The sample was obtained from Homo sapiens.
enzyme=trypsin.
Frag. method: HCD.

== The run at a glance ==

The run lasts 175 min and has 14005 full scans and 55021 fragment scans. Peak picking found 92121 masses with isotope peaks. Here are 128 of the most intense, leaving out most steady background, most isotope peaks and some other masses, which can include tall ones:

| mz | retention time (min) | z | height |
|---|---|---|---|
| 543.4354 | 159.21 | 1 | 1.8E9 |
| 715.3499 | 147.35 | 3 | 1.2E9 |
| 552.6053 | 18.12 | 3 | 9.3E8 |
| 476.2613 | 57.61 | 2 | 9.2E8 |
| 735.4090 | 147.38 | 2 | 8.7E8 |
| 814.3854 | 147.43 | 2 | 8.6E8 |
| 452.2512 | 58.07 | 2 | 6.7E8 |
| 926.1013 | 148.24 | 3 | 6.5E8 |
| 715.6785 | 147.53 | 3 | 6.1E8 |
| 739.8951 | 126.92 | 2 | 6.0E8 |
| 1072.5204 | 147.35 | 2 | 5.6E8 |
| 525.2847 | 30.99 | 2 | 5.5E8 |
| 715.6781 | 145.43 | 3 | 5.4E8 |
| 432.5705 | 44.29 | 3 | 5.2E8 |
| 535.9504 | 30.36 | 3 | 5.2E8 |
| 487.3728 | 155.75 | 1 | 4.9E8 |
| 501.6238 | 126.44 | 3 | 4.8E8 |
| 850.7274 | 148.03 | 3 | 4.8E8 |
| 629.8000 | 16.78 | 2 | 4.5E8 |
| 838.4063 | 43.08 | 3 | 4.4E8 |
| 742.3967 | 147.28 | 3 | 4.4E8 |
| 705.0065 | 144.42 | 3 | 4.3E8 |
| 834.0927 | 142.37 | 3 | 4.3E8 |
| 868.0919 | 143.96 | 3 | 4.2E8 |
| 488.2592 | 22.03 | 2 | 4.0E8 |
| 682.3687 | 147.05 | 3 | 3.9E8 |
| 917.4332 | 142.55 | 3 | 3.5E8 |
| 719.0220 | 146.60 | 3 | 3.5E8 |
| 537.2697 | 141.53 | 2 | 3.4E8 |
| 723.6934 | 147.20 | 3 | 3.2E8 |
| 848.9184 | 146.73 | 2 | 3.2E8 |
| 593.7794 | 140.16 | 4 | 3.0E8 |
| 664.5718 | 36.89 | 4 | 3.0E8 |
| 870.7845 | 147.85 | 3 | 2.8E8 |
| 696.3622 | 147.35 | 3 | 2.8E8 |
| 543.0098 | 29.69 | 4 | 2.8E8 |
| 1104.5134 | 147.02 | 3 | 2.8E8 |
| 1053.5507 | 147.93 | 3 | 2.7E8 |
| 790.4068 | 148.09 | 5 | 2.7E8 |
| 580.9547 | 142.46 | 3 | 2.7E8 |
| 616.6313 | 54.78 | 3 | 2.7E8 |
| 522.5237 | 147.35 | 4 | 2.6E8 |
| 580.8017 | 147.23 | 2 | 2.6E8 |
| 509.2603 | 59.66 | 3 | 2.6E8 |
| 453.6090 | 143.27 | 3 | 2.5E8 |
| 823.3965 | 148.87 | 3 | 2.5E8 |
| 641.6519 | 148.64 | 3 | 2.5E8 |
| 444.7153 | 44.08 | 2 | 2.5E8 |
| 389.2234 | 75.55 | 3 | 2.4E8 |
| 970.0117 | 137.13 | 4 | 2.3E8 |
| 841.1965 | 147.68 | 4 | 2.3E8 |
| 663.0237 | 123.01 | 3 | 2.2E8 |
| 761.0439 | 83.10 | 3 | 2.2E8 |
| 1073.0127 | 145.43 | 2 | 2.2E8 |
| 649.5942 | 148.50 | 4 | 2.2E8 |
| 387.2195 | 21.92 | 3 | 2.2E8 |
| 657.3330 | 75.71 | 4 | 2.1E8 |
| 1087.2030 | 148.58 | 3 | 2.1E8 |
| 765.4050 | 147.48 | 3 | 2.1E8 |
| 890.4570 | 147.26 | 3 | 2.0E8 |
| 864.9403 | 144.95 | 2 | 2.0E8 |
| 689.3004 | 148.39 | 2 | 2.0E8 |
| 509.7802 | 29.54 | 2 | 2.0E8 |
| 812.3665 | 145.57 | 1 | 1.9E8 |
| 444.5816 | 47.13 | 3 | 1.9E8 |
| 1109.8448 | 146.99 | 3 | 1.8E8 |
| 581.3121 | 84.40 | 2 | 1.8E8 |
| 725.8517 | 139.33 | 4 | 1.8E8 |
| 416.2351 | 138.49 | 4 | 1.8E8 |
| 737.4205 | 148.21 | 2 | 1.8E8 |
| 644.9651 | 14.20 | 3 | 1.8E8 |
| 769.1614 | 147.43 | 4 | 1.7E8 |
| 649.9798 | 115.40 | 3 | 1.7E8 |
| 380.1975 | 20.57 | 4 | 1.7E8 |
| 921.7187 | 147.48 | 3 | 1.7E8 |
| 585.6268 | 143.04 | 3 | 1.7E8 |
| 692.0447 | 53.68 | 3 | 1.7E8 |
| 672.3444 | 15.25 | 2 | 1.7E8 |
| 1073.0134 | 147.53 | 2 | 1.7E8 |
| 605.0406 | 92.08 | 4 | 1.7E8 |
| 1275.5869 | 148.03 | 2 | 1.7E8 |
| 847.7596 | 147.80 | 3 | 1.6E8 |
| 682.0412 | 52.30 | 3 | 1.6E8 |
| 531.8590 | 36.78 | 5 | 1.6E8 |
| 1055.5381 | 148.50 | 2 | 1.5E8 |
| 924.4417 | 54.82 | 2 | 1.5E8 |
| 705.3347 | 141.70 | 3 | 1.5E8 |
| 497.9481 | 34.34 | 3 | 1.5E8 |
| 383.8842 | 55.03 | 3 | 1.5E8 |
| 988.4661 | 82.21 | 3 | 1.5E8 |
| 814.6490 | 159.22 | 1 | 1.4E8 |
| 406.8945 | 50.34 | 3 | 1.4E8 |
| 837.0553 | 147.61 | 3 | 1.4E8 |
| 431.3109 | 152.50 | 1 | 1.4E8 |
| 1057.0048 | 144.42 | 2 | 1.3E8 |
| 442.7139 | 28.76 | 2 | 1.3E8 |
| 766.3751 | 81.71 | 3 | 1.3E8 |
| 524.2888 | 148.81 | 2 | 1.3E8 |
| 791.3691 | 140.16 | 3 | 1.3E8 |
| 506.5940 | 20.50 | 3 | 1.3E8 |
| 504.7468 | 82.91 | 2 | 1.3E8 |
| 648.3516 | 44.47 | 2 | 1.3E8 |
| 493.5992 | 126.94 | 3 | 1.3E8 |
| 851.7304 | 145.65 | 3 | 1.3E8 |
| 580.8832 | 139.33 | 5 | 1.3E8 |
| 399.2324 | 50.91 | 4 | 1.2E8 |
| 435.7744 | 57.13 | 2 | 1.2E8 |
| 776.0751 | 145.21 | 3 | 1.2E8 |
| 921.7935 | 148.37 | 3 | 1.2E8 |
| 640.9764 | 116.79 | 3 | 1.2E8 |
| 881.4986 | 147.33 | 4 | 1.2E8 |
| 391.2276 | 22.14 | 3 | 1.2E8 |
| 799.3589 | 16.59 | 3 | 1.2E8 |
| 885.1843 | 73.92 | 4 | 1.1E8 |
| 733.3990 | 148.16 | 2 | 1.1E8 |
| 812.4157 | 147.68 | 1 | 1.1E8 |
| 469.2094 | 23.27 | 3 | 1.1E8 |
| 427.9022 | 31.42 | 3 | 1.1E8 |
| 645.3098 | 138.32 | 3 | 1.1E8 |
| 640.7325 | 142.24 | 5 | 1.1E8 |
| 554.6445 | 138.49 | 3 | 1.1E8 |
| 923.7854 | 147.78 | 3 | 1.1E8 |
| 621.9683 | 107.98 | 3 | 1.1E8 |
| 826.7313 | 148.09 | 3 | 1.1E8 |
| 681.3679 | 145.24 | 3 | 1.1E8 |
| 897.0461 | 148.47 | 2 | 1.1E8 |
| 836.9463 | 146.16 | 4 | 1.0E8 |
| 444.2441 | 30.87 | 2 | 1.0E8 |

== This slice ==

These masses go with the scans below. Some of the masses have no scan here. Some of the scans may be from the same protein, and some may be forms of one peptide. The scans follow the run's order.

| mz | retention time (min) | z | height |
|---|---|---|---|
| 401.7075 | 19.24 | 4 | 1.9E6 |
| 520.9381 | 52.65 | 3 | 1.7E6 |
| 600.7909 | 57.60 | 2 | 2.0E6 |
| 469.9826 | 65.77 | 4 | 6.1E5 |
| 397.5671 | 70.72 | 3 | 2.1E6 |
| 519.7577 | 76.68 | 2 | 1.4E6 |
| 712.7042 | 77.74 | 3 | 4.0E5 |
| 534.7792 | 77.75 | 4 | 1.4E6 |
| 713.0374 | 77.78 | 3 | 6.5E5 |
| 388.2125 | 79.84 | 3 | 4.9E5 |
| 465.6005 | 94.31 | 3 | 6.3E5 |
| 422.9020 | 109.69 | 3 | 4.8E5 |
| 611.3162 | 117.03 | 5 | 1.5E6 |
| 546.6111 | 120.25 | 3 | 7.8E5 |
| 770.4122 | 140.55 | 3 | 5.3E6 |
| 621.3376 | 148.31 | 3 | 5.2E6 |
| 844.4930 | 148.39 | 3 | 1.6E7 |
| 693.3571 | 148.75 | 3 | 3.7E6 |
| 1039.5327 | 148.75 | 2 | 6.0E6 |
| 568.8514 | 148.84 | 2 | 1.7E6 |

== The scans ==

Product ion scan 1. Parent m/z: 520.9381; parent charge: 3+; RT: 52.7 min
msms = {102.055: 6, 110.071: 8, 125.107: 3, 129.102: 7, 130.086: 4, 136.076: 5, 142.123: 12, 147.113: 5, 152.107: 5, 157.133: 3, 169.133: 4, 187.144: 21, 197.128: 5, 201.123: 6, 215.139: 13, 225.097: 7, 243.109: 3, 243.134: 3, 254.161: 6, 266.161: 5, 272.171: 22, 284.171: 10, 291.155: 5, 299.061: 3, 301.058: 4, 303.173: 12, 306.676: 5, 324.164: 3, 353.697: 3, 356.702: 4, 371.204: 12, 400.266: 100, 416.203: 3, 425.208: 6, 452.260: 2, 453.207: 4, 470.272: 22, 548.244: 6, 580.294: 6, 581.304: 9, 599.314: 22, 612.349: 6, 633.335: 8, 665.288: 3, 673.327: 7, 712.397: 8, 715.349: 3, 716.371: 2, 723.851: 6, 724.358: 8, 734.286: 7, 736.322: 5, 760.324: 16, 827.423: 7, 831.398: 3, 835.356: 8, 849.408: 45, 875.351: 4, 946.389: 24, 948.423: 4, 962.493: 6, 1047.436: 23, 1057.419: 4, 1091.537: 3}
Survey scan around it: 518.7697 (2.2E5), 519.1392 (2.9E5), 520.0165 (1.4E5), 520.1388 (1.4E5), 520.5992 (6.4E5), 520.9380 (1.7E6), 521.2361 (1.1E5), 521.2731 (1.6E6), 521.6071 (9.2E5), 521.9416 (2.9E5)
Peak labels: 147.113 [y1], 284.171 [y2], 371.204 [y3], 599.314 [y5], 712.397 [y6], 356.702 [y6 2+], 827.423 [y7], 724.358 [y12 2+], 470.272 [b4], 633.335 [b5], 849.408 [b7], 425.208 [b7 2+], 962.493 [b8], 1091.537 [b9], 129.102 [y1-H2O], 130.086 [y1-NH3], 266.161 [y2-H2O], 581.304 [y5-H2O], 291.155 [y5-H2O 2+], 452.260 [b4-H2O], 716.371 [b6-H2O], 831.398 [b7-H2O], 416.203 [b7-H2O 2+], 157.133 [a2], 324.164 [internal VSH], 453.207 [internal EVSH], 102.055 [imm E], 110.071 [imm H], 136.076 [imm Y]
Putative IDs:
1. LAREYTDLEVSHK [confident]
Source protein: Reticulon-4 (RTN4, Q9NQC3)

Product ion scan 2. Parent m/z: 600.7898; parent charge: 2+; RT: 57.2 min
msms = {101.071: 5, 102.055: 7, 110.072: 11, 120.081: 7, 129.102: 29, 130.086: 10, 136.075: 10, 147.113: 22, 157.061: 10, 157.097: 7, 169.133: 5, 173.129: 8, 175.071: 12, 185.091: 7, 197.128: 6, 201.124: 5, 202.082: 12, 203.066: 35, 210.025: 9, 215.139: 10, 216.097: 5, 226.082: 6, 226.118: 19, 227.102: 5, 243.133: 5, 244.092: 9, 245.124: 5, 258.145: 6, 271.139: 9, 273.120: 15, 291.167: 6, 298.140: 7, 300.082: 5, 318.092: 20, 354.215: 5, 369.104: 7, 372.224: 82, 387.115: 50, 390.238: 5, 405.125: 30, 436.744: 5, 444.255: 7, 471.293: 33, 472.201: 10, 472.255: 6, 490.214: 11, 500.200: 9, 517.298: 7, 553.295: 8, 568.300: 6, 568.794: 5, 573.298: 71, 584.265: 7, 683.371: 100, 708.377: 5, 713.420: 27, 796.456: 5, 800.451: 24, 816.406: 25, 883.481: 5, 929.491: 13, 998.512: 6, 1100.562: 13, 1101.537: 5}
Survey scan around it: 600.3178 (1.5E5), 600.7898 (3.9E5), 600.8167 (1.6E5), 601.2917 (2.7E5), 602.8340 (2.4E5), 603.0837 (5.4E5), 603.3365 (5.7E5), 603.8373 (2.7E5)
Peak labels: 147.113 [y1], 372.224 [y3], 471.293 [y4], 683.371 [y6], 796.456 [y7], 883.481 [y8], 998.512 [y9], 203.066 [b2], 318.092 [b3], 405.125 [b4], 129.102 [y1-H2O], 130.086 [y1-NH3], 258.145 [y2-NH3], 354.215 [y3-H2O], 300.082 [b3-H2O], 387.115 [b4-H2O], 500.200 [b5-H2O], 175.071 [a2], 169.133 [internal VP-CO], 173.129 [internal SI-CO], 197.128 [internal VP], 201.124 [internal SI], 226.118 [internal PQ], 101.071 [imm Q]
Putative IDs:
1. SDDSIPDVPQK [confident]
Source protein: Reticulon-4 (RTN4, Q9NQC3)

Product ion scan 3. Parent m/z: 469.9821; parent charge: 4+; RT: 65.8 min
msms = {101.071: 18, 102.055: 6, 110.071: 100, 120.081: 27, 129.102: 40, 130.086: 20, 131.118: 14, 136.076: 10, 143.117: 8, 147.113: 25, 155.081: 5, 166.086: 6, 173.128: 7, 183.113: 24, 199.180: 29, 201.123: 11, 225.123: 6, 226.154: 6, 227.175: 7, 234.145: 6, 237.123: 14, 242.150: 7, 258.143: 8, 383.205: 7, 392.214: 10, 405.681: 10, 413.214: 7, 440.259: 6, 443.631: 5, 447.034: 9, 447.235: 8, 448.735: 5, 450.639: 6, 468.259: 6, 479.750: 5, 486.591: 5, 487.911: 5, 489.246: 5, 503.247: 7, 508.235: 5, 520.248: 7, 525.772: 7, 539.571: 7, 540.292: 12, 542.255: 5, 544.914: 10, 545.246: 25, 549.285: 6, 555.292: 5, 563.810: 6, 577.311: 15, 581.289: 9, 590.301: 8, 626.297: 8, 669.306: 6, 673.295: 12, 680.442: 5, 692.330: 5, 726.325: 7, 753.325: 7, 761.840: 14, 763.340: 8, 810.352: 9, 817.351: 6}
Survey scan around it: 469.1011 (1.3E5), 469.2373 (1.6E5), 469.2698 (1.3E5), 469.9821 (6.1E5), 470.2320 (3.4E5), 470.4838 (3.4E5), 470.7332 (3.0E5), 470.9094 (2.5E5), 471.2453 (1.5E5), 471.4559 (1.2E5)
Peak labels: 147.113 [y1], 413.214 [y3], 542.255 [y4], 673.295 [y5], 810.352 [y6], 405.681 [y6 2+], 669.306 [y11 2+], 726.325 [y12 2+], 761.840 [y13 2+], 508.235 [y13 3+], 227.175 [b2], 129.102 [y1-H2O], 130.086 [y1-NH3], 258.143 [y2-H2O], 753.325 [y13-NH3 2+], 525.772 [b10-NH3 2+], 199.180 [a2], 242.150 [internal LQ], 101.071 [imm Q], 102.055 [imm E], 110.071 [imm H], 120.081 [imm F]
Putative IDs:
1. ILQANGHSFVHMEHEK [confident]
Source protein: Leucine-rich repeat-containing protein 7 (LRRC7, Q96NW7)

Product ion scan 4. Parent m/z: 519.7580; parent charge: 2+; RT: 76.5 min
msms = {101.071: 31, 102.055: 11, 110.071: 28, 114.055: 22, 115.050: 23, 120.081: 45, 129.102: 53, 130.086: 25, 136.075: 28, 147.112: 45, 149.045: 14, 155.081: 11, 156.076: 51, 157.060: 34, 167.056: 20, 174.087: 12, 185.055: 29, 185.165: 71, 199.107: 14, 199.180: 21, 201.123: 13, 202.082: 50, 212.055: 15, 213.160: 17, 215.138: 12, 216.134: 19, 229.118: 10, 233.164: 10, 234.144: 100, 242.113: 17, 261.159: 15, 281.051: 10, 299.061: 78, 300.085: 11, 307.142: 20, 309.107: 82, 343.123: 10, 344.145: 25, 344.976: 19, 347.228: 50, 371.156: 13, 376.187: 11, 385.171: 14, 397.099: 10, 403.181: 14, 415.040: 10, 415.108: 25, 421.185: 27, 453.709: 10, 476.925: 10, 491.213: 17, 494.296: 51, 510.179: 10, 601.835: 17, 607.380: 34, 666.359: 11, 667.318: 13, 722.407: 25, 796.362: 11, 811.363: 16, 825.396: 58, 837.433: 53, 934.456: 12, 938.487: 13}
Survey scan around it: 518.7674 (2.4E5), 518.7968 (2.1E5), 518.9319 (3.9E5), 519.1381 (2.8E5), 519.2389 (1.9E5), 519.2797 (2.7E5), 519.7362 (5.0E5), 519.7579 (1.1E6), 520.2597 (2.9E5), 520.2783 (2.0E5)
Peak labels: 147.112 [y1], 234.144 [y2], 347.228 [y3], 494.296 [y4], 607.380 [y5], 722.407 [y6], 837.433 [y7], 202.082 [b2], 129.102 [y1-H2O], 130.086 [y1-NH3], 216.134 [y2-H2O], 934.456 [y8-NH3], 185.055 [b2-NH3], 300.085 [b3-NH3], 415.108 [b4-NH3], 174.087 [a2], 344.145 [internal DDL], 376.187 [internal DLF], 491.213 [internal DDLF], 120.081 [imm F]
Putative IDs:
1. SNDDLFISK [confident]
Source protein: Reticulon-4 (RTN4, Q9NQC3)

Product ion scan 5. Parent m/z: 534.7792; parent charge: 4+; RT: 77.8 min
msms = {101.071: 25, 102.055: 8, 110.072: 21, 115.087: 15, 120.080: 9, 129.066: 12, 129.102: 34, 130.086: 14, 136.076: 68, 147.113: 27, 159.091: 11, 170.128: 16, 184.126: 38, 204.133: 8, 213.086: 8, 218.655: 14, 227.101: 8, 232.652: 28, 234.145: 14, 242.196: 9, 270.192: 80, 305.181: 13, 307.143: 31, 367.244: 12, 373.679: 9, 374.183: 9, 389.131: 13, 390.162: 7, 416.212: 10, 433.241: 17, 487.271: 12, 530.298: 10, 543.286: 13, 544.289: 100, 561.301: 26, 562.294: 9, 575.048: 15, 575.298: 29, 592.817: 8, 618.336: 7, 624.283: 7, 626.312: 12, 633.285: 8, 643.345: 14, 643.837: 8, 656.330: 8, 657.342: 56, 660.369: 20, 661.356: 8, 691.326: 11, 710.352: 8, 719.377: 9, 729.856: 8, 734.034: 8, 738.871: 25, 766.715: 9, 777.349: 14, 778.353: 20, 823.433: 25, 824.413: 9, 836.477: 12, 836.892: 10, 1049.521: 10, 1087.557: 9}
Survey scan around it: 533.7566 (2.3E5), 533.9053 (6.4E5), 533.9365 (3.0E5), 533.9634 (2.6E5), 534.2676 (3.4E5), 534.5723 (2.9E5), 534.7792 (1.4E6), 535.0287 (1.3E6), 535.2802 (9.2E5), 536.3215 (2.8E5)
Peak labels: 147.113 [y1], 234.145 [y2], 305.181 [y3], 433.241 [y4], 561.301 [y5], 660.369 [y6], 823.433 [y7], 1049.521 [y9], 270.192 [b2], 367.244 [b3], 184.126 [b3 2+], 232.652 [b4 2+], 836.477 [b7], 487.271 [b8 2+], 544.289 [b9 2+], 592.817 [b10 2+], 657.342 [b11 2+], 738.871 [b12 2+], 129.102 [y1-H2O], 130.086 [y1-NH3], 416.212 [y4-NH3], 543.286 [y5-H2O], 643.345 [y6-NH3], 242.196 [a2], 227.101 [internal PE], 390.162 [internal PEY], 101.071 [imm Q], 102.055 [imm E], 110.072 [imm H], 120.080 [imm F], 136.076 [imm Y]
Putative IDs:
1. RIPPPFQHNPEYVQQASK [confident]
Source protein: Leucine-rich repeat-containing protein 7 (LRRC7, Q96NW7)

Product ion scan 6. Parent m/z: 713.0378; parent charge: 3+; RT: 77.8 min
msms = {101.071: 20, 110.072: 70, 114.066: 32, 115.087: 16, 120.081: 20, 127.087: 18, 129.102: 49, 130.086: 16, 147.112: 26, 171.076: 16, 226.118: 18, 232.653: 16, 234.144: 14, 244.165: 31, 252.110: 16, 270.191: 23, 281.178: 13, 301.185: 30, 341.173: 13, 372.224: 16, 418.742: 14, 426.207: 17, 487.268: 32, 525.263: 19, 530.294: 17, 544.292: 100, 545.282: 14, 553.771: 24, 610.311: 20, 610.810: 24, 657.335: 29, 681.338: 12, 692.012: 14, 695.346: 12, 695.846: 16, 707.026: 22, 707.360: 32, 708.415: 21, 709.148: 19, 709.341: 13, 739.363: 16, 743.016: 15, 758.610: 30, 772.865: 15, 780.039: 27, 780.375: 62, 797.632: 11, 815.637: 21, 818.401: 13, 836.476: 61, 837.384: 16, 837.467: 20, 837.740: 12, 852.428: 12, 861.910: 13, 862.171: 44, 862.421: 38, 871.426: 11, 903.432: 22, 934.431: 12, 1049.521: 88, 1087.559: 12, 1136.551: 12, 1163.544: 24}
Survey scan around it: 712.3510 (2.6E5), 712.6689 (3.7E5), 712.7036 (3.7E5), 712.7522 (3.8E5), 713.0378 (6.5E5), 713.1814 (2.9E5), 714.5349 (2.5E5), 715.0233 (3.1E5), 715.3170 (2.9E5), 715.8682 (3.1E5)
Peak labels: 147.112 [y1], 234.144 [y2], 1049.521 [y9], 525.263 [y9 2+], 270.191 [b2], 232.653 [b4 2+], 281.178 [b5 2+], 708.415 [b6], 836.476 [b7], 418.742 [b7 2+], 487.268 [b8 2+], 544.292 [b9 2+], 657.335 [b11 2+], 852.428 [b14 2+], 129.102 [y1-H2O], 130.086 [y1-NH3], 127.087 [b2-NH3 2+], 707.026 [p-NH3 3+], 252.110 [internal HN], 101.071 [imm Q], 110.072 [imm H], 120.081 [imm F], 707.360 [p-NH3 3+ 13C]
Putative IDs:
1. RIPPPFQHNPEYVQQASK with an M+1 precursor [confident]
Source protein: Leucine-rich repeat-containing protein 7 (LRRC7, Q96NW7)

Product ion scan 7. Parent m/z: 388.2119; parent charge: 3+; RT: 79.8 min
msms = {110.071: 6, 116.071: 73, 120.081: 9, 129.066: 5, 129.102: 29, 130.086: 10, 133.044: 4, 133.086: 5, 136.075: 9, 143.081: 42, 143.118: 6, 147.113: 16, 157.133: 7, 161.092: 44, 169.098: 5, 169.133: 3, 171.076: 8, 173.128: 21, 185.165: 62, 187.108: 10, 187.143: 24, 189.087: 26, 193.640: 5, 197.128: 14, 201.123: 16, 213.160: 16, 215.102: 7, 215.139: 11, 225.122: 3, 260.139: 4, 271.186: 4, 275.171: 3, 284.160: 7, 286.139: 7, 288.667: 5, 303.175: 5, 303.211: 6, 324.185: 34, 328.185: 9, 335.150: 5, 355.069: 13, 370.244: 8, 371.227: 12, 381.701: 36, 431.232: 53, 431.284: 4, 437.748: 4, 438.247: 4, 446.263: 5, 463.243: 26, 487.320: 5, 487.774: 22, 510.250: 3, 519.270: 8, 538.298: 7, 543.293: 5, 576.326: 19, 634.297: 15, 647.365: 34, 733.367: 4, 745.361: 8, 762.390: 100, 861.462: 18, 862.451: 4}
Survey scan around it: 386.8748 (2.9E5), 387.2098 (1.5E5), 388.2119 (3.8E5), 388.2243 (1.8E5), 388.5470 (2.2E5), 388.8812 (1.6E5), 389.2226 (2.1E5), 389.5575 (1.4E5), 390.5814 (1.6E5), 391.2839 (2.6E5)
Peak labels: 147.113 [y1], 303.211 [y2], 463.243 [y3], 576.326 [y4], 288.667 [y4 2+], 647.365 [y5], 324.185 [y5 2+], 762.390 [y6], 381.701 [y6 2+], 861.462 [y7], 431.232 [y7 2+], 487.774 [y8 2+], 538.298 [y9 2+], 189.087 [b2], 129.102 [y1-H2O], 130.086 [y1-NH3], 745.361 [y6-NH3], 171.076 [b2-H2O], 284.160 [b3-H2O], 161.092 [a2], 185.165 [internal LV-CO], 187.108 [internal VD-CO], 187.143 [internal TL-CO], 197.128 [internal TL-H2O], 213.160 [internal LV], 215.102 [internal VD], 215.139 [internal TL], 286.139 [internal VDA], 328.185 [internal LVD], 133.044 [imm C(cam)]
Putative IDs:
1. STLVDALC(+57.02)RK [confident]
Source protein: Tripeptidyl-peptidase 2 (TPP2, P29144)

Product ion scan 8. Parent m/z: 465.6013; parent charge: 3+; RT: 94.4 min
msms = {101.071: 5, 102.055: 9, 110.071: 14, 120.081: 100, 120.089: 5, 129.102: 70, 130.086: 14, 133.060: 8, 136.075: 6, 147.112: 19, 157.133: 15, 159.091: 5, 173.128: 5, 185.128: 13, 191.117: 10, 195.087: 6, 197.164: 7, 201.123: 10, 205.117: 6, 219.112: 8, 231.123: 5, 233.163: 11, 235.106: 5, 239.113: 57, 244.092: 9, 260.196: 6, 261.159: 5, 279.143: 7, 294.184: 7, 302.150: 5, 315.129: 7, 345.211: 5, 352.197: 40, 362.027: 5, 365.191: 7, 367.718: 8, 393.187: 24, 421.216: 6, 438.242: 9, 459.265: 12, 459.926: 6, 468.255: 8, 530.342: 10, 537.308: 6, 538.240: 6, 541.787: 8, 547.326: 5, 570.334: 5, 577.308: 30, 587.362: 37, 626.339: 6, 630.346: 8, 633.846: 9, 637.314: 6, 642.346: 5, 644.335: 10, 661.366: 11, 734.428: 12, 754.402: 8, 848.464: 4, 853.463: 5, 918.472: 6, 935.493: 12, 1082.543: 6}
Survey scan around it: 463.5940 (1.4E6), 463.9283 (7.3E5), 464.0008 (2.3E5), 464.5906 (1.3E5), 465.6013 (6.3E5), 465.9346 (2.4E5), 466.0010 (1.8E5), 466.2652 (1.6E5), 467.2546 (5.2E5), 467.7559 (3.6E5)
Peak labels: 147.112 [y1], 530.342 [y4], 587.362 [y5], 294.184 [y5 2+], 734.428 [y6], 367.718 [y6 2+], 848.464 [y7], 935.493 [y8], 468.255 [y8 2+], 541.787 [y9 2+], 577.308 [y10 2+], 633.846 [y11 2+], 547.326 [b5], 661.366 [b6], 129.102 [y1-H2O], 130.086 [y1-NH3], 570.334 [y5-NH3], 918.472 [y8-NH3], 644.335 [b6-NH3], 459.926 [p-NH3 3+], 120.081 [imm F]
Putative IDs:
1. KLAFSNFGNLRK [confident]
Source protein: Liprin-beta-1 (PPFIBP1, Q86W92)

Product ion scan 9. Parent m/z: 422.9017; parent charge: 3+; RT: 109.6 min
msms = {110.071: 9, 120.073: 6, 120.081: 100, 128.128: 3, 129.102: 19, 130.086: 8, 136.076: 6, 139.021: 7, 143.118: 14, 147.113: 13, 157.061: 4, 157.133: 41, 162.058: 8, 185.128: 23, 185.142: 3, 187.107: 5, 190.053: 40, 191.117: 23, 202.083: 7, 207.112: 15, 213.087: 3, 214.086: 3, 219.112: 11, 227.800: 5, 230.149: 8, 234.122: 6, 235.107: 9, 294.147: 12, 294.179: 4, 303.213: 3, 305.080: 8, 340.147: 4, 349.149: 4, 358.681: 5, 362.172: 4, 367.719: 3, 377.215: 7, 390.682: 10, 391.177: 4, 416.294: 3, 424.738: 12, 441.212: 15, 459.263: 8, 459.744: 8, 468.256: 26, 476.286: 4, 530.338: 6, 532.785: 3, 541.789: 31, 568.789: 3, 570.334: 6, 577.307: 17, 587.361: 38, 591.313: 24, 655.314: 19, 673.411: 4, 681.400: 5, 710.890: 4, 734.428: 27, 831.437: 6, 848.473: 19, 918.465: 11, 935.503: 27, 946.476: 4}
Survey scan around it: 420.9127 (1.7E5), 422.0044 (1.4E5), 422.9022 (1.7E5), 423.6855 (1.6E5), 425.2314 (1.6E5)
Compared with scan 8, this peptide measures about 128.10 Da lighter. Recurring here: scan 8's y5, y6, y6 2+, y7, y8, y8 2+, y9 2+ and y10 2+.
Peak labels: 147.113 [y1], 303.213 [y2], 416.294 [y3], 530.338 [y4], 587.361 [y5], 734.428 [y6], 367.719 [y6 2+], 848.473 [y7], 424.738 [y7 2+], 935.503 [y8], 468.256 [y8 2+], 541.789 [y9 2+], 577.307 [y10 2+], 185.128 [b2], 129.102 [y1-H2O], 130.086 [y1-NH3], 570.334 [y5-NH3], 831.437 [y7-NH3], 459.744 [y8-NH3 2+], 532.785 [y9-H2O 2+], 568.789 [y10-NH3 2+], 946.476 [b9-H2O], 157.133 [a2], 191.117 [internal AF-CO], 202.083 [internal SN], 207.112 [internal FS-CO], 219.112 [internal AF], 235.107 [internal FS], 349.149 [internal FSN], 120.081 [imm F]
Putative IDs:
1. LAFSNFGNLRK [confident]
Source protein: Liprin-beta-1 (PPFIBP1, Q86W92)

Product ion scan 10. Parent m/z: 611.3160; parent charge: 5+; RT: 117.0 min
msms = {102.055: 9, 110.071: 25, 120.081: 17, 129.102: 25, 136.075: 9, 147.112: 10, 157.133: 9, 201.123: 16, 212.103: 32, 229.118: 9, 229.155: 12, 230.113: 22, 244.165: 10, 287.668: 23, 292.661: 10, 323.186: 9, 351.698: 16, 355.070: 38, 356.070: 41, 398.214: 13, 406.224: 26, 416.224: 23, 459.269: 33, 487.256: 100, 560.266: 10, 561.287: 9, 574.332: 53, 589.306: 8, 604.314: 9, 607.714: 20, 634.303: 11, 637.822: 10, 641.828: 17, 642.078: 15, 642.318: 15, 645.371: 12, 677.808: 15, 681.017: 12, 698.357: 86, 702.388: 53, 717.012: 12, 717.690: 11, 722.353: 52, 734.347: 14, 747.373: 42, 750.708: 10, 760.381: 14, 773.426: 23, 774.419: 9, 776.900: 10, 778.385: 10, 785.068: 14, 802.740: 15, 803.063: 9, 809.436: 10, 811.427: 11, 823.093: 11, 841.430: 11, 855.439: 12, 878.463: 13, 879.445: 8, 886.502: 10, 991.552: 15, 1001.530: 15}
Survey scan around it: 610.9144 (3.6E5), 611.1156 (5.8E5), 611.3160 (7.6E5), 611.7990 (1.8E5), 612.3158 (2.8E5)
Peak labels: 147.112 [y1], 244.165 [y2], 574.332 [y5], 287.668 [y5 2+], 645.371 [y6], 323.186 [y6 2+], 702.388 [y7], 351.698 [y7 2+], 773.426 [y8], 886.502 [y9], 1001.530 [y10], 776.900 [y15 2+], 841.430 [y16 2+], 561.287 [y16 3+], 747.373 [y21 3+], 785.068 [y22 3+], 823.093 [y23 3+], 416.224 [b4], 487.256 [b5], 292.661 [b6 2+], 698.357 [b7], 406.224 [b8 2+], 722.353 [b20 3+], 802.740 [b23 3+], 129.102 [y1-H2O], 398.214 [b4-H2O], 459.269 [a5], 201.123 [internal LD-CO], 212.103 [internal PN], 229.118 [internal LD], 230.113 [internal ASA], 102.055 [imm E], 110.071 [imm H]
Putative IDs:
1. RTASAPNLAETEKETAEHLDLAGASSRPK with an M+2 precursor [confident]
Source protein: Liprin-beta-1 (PPFIBP1, Q86W92)

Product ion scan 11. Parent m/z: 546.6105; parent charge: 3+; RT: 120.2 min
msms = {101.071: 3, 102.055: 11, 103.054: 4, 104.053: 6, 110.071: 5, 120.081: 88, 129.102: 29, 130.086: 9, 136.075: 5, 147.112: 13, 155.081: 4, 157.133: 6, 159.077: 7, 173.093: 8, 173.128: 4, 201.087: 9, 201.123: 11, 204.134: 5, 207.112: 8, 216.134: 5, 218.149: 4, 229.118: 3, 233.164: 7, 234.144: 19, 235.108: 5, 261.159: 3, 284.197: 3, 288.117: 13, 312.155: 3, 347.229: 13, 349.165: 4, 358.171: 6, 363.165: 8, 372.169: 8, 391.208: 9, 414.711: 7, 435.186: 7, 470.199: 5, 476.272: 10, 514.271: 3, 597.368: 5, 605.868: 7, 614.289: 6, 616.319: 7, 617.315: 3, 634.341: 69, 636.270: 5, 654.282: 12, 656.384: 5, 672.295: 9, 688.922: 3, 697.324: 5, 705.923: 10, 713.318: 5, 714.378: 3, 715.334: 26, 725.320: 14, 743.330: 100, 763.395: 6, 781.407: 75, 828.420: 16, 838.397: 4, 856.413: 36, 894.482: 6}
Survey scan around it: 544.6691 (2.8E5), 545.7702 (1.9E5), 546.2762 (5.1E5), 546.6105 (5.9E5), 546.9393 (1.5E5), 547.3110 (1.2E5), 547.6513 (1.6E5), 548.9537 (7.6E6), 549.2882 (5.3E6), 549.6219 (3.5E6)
Peak labels: 147.112 [y1], 234.144 [y2], 347.229 [y3], 476.272 [y4], 634.341 [y6], 781.407 [y7], 391.208 [y7 2+], 672.295 [b6], 743.330 [b7], 372.169 [b7 2+], 856.413 [b8], 129.102 [y1-H2O], 130.086 [y1-NH3], 216.134 [y2-H2O], 617.315 [y6-NH3], 763.395 [y7-H2O], 470.199 [b4-H2O], 654.282 [b6-H2O], 725.320 [b7-H2O], 363.165 [b7-H2O 2+], 838.397 [b8-H2O], 102.055 [a1], 715.334 [a7], 828.420 [a8], 159.077 [internal SA], 173.093 [internal AE-CO], 173.128 [internal LS-CO], 201.087 [internal AE], 201.123 [internal LS], 207.112 [internal FS-CO], 233.164 [internal IF-CO], 235.108 [internal FS], 261.159 [internal IF], 288.117 [internal SAE], 435.186 [internal FSAE], 120.081 [imm F]
Putative IDs:
1. EDRSPSAIFSAELSK with an M+1 precursor [confident]
Source protein: Reticulon-4 (RTN4, Q9NQC3)

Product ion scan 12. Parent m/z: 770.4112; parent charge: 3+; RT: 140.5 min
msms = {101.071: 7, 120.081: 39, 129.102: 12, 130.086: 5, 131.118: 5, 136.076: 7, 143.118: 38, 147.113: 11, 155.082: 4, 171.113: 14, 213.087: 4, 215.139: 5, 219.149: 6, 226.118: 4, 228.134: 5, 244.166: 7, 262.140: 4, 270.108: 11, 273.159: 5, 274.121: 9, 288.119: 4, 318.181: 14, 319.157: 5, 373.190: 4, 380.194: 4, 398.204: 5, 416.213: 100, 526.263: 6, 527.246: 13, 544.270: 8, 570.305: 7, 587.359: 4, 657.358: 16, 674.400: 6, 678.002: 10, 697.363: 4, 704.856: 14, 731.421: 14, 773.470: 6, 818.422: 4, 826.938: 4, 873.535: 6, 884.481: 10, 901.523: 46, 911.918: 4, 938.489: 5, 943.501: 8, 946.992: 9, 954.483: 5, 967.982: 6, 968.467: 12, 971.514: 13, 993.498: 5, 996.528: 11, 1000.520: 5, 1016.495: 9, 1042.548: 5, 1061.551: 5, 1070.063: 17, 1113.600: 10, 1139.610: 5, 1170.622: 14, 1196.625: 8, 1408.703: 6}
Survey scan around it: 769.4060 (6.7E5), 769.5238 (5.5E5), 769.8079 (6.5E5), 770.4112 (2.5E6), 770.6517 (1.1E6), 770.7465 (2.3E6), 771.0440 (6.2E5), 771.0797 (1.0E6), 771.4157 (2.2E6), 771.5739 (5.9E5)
Peak labels: 147.113 [y1], 262.140 [y2], 319.157 [y3], 416.213 [y4], 544.270 [y5], 657.358 [y6], 884.481 [y8], 971.514 [y9], 1042.548 [y10], 1139.610 [y11], 570.305 [y11 2+], 1196.625 [y12], 1408.703 [y14], 704.856 [y14 2+], 818.422 [y16 2+], 946.992 [y18 2+], 996.528 [y19 2+], 1070.063 [y20 2+], 171.113 [b2], 318.181 [b3], 674.400 [b6], 773.470 [b7], 901.523 [b8], 1113.600 [b10], 1170.622 [b11], 826.938 [b16 2+], 129.102 [y1-H2O], 130.086 [y1-NH3], 398.204 [y4-H2O], 526.263 [y5-H2O], 527.246 [y5-NH3], 954.483 [y9-NH3], 1061.551 [y20-NH3 2+], 143.118 [a2], 873.535 [a8], 155.082 [internal GP], 213.087 [internal PD], 226.118 [internal QP], 228.134 [internal VQ], 270.108 [internal PDG], 101.071 [imm Q], 120.081 [imm F]
Putative IDs:
1. GIFVTRVQPDGPASNLLQPGDK [confident]
Source protein: Leucine-rich repeat-containing protein 7 (LRRC7, Q96NW7)

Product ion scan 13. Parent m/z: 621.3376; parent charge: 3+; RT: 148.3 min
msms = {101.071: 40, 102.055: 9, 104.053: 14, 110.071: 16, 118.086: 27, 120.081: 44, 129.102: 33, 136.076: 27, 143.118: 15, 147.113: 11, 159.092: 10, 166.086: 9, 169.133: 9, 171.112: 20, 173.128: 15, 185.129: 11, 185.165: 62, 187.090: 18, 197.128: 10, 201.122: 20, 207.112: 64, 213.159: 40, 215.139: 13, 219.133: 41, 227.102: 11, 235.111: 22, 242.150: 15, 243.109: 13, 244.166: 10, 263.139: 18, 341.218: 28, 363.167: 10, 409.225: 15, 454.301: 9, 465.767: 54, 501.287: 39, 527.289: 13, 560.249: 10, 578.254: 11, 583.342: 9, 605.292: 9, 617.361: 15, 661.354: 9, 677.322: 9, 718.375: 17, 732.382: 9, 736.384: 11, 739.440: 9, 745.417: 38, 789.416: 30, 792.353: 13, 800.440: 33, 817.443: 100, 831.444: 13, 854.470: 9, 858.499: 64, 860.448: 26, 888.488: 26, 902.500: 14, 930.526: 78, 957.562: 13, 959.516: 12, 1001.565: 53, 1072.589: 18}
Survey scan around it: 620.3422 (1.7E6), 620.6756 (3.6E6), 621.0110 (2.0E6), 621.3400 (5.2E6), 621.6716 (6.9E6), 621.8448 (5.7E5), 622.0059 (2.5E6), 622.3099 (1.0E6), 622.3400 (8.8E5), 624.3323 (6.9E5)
Peak labels: 118.086 [y1], 219.133 [y2], 617.361 [y5], 745.417 [y6], 858.499 [y7], 957.562 [y8], 235.111 [b2], 363.167 [b3], 578.254 [b5], 677.322 [b6], 792.353 [b7], 201.122 [y2-H2O], 560.249 [b5-H2O], 207.112 [a2], 341.218 [internal VIQ], 454.301 [internal LVIQ], 527.289 [internal IQRE], 101.071 [imm Q], 102.055 [imm E], 120.081 [imm F]
Putative IDs:
1. SFQNTVDLVIQRELTV [confident]
Source protein: Leucine-rich repeat-containing protein 7 (LRRC7, Q96NW7)

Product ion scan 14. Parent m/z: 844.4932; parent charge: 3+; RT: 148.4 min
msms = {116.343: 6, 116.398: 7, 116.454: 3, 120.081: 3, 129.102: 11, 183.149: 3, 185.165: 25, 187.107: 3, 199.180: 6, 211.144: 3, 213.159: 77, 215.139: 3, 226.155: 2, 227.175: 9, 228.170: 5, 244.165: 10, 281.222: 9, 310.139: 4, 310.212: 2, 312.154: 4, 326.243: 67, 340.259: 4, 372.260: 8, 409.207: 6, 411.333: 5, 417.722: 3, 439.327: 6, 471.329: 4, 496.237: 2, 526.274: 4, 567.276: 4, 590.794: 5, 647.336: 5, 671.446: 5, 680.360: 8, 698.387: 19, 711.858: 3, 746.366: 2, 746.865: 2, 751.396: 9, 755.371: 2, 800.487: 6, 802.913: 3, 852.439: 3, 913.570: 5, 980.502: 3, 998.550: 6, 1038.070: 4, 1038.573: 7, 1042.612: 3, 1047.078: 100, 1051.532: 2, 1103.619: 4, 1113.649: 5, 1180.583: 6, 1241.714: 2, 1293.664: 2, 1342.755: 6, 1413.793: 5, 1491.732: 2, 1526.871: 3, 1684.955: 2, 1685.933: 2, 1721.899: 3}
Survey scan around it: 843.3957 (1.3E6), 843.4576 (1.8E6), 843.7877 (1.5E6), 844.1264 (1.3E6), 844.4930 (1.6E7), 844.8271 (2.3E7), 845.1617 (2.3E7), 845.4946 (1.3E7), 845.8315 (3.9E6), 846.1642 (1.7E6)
Peak labels: 244.165 [y2], 372.260 [y3], 471.329 [y4], 671.446 [y6], 800.487 [y7], 913.570 [y8], 1042.612 [y9], 1113.649 [y10], 1241.714 [y11], 1342.755 [y12], 1413.793 [y13], 1526.871 [y14], 1684.955 [y16], 998.550 [y19 2+], 1047.078 [y20 2+], 1103.619 [y21 2+], 213.159 [b2], 326.243 [b3], 439.327 [b4], 129.102 [y1-H2O], 226.155 [y2-H2O], 1038.070 [y20-H2O 2+], 185.165 [a2], 411.333 [a4], 183.149 [internal LP-CO], 187.107 [internal VS], 199.180 [internal LL-CO], 211.144 [internal LP], 227.175 [internal LL], 228.170 [internal VK], 310.139 [internal PPD], 312.154 [internal PDV], 340.259 [internal LLL], 409.207 [internal PPDV], 496.237 [internal PPDVS], 567.276 [internal PPDVSA], 1038.573 [y20-H2O 2+ 13C]
Putative IDs:
1. VLLLPPDVSALATQAEIESIVKPK [confident]
Source protein: Reticulon-4 (RTN4, Q9NQC3)

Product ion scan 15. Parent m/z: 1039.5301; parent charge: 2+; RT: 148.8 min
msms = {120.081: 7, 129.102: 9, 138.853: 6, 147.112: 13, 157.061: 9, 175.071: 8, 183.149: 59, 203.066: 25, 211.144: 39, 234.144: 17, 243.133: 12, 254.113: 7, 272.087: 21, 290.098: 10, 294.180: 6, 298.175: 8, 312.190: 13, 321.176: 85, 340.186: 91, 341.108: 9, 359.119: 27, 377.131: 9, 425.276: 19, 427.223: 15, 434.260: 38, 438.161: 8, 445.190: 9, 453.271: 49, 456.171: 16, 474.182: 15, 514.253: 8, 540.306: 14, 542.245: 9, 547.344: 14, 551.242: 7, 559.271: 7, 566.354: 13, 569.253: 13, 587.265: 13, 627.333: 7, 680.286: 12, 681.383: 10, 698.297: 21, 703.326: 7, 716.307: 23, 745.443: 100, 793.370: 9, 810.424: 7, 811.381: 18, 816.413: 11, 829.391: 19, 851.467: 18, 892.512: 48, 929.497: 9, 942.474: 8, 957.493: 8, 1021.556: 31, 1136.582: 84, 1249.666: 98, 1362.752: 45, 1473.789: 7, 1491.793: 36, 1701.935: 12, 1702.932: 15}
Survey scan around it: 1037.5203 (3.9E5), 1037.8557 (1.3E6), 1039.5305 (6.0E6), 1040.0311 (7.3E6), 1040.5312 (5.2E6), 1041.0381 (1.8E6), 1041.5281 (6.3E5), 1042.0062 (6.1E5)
Peak labels: 147.112 [y1], 234.144 [y2], 321.176 [y3], 434.260 [y4], 547.344 [y5], 745.443 [y7], 892.512 [y8], 1021.556 [y9], 1136.582 [y10], 1249.666 [y11], 1362.752 [y12], 1491.793 [y13], 1701.935 [y15], 851.467 [y15 2+], 203.066 [b2], 290.098 [b3], 377.131 [b4], 474.182 [b5], 587.265 [b6], 716.307 [b7], 829.391 [b8], 942.474 [b9], 129.102 [y1-H2O], 1473.789 [y13-H2O], 929.497 [y17-H2O 2+], 272.087 [b3-H2O], 359.119 [b4-H2O], 456.171 [b5-H2O], 569.253 [b6-H2O], 698.297 [b7-H2O], 811.381 [b8-H2O], 175.071 [a2], 559.271 [a6], 183.149 [internal PI-CO], 211.144 [internal PI], 243.133 [internal IE], 294.180 [internal PTL-H2O], 298.175 [internal SPI], 312.190 [internal PTL], 340.186 [internal PIE], 425.276 [internal PTLI], 453.271 [internal PIEI], 566.354 [internal PIEII], 681.383 [internal PIEIID], 120.081 [imm F], 1702.932 [y15 13C]
Putative IDs:
1. SDSSPIEIIDEFPTLISSK [confident]
Source protein: Reticulon-4 (RTN4, Q9NQC3)

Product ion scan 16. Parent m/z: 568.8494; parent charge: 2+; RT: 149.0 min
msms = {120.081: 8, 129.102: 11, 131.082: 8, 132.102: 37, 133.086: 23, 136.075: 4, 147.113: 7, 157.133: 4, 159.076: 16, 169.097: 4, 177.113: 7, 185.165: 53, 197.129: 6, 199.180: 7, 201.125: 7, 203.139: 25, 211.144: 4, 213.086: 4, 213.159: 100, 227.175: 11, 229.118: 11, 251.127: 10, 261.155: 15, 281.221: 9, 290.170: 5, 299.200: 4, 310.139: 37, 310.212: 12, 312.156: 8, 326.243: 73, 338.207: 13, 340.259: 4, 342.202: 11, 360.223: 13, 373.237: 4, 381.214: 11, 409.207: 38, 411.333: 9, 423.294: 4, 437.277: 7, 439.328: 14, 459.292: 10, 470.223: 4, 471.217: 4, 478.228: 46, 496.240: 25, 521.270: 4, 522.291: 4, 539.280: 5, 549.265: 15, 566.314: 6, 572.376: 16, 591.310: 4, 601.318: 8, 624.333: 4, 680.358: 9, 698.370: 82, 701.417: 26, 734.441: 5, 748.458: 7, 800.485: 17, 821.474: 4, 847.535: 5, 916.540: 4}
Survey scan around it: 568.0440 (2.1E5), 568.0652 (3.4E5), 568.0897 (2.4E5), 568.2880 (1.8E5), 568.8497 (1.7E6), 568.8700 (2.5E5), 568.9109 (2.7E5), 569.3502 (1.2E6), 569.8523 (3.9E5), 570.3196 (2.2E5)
Relative to scan 14, this peptide measures about 1394.77 Da lighter. Recurring here: that scan's b2, b3 and b4. Shifted by that mass: that scan's y14 to 132.102 (y1 here).
Peak labels: 132.102 [y1], 203.139 [y2], 290.170 [y3], 601.318 [y6], 698.370 [y7], 213.159 [b2], 326.243 [b3], 439.328 [b4], 748.458 [b7], 847.535 [b8], 680.358 [y7-H2O], 916.540 [b9-H2O], 185.165 [a2], 411.333 [a4], 131.082 [internal SA-CO], 159.076 [internal SA], 199.180 [internal LL-CO], 211.144 [internal LP], 213.086 [internal PD], 227.175 [internal LL], 310.139 [internal PPD], 312.156 [internal PDV], 340.259 [internal LLL], 409.207 [internal PPDV], 470.223 [internal PDVSA], 496.240 [internal PPDVS]
Putative IDs:
1. VLLLPPDVSAL [confident]
Source protein: Reticulon-4 (RTN4, Q9NQC3)

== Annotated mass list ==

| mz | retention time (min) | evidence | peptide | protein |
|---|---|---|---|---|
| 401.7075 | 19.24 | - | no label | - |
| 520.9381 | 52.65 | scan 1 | LAREYTDLEVSHK | RTN4 |
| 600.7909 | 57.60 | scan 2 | SDDSIPDVPQK | RTN4 |
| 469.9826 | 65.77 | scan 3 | ILQANGHSFVHMEHEK | LRRC7 |
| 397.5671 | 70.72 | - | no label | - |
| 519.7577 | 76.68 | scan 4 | SNDDLFISK | RTN4 |
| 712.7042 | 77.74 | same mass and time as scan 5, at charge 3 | RIPPPFQHNPEYVQQASK | LRRC7 |
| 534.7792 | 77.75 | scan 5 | RIPPPFQHNPEYVQQASK | LRRC7 |
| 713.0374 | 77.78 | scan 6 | RIPPPFQHNPEYVQQASK with an M+1 precursor | LRRC7 |
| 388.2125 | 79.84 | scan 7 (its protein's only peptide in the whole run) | STLVDALC(+57.02)RK | TPP2 (rests on one peptide) |
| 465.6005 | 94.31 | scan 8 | KLAFSNFGNLRK | PPFIBP1 |
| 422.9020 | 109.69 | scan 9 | LAFSNFGNLRK | PPFIBP1 |
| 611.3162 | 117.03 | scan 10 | RTASAPNLAETEKETAEHLDLAGASSRPK with an M+2 precursor | PPFIBP1 |
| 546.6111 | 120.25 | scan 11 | EDRSPSAIFSAELSK with an M+1 precursor | RTN4 |
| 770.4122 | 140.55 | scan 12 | GIFVTRVQPDGPASNLLQPGDK | LRRC7 |
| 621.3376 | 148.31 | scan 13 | SFQNTVDLVIQRELTV | LRRC7 |
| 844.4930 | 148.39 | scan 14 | VLLLPPDVSALATQAEIESIVKPK | RTN4 |
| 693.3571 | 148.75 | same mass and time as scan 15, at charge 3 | SDSSPIEIIDEFPTLISSK | RTN4 |
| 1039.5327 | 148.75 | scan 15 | SDSSPIEIIDEFPTLISSK | RTN4 |
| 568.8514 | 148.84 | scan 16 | VLLLPPDVSAL | RTN4 |

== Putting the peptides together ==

- Scans 1, 2, 4, 11, 14, 15 and 16: 7 peptides of Reticulon-4 (RTN4, Q9NQC3). These scans cover residues 749-759, 841-849, 860-878, 885-897, 948-971 and 988-1002 of its 1192 residues.
- Scans 3, 5, 6, 12 and 13: 4 peptides of Leucine-rich repeat-containing protein 7 (LRRC7, Q96NW7). These scans cover residues 1047-1064, 1478-1515 and 1522-1537 of its 1537 residues.
- Scans 8, 9 and 10: 3 peptides of Liprin-beta-1 (PPFIBP1, Q86W92). These scans cover residues 537-565 and 904-915 of its 1011 residues.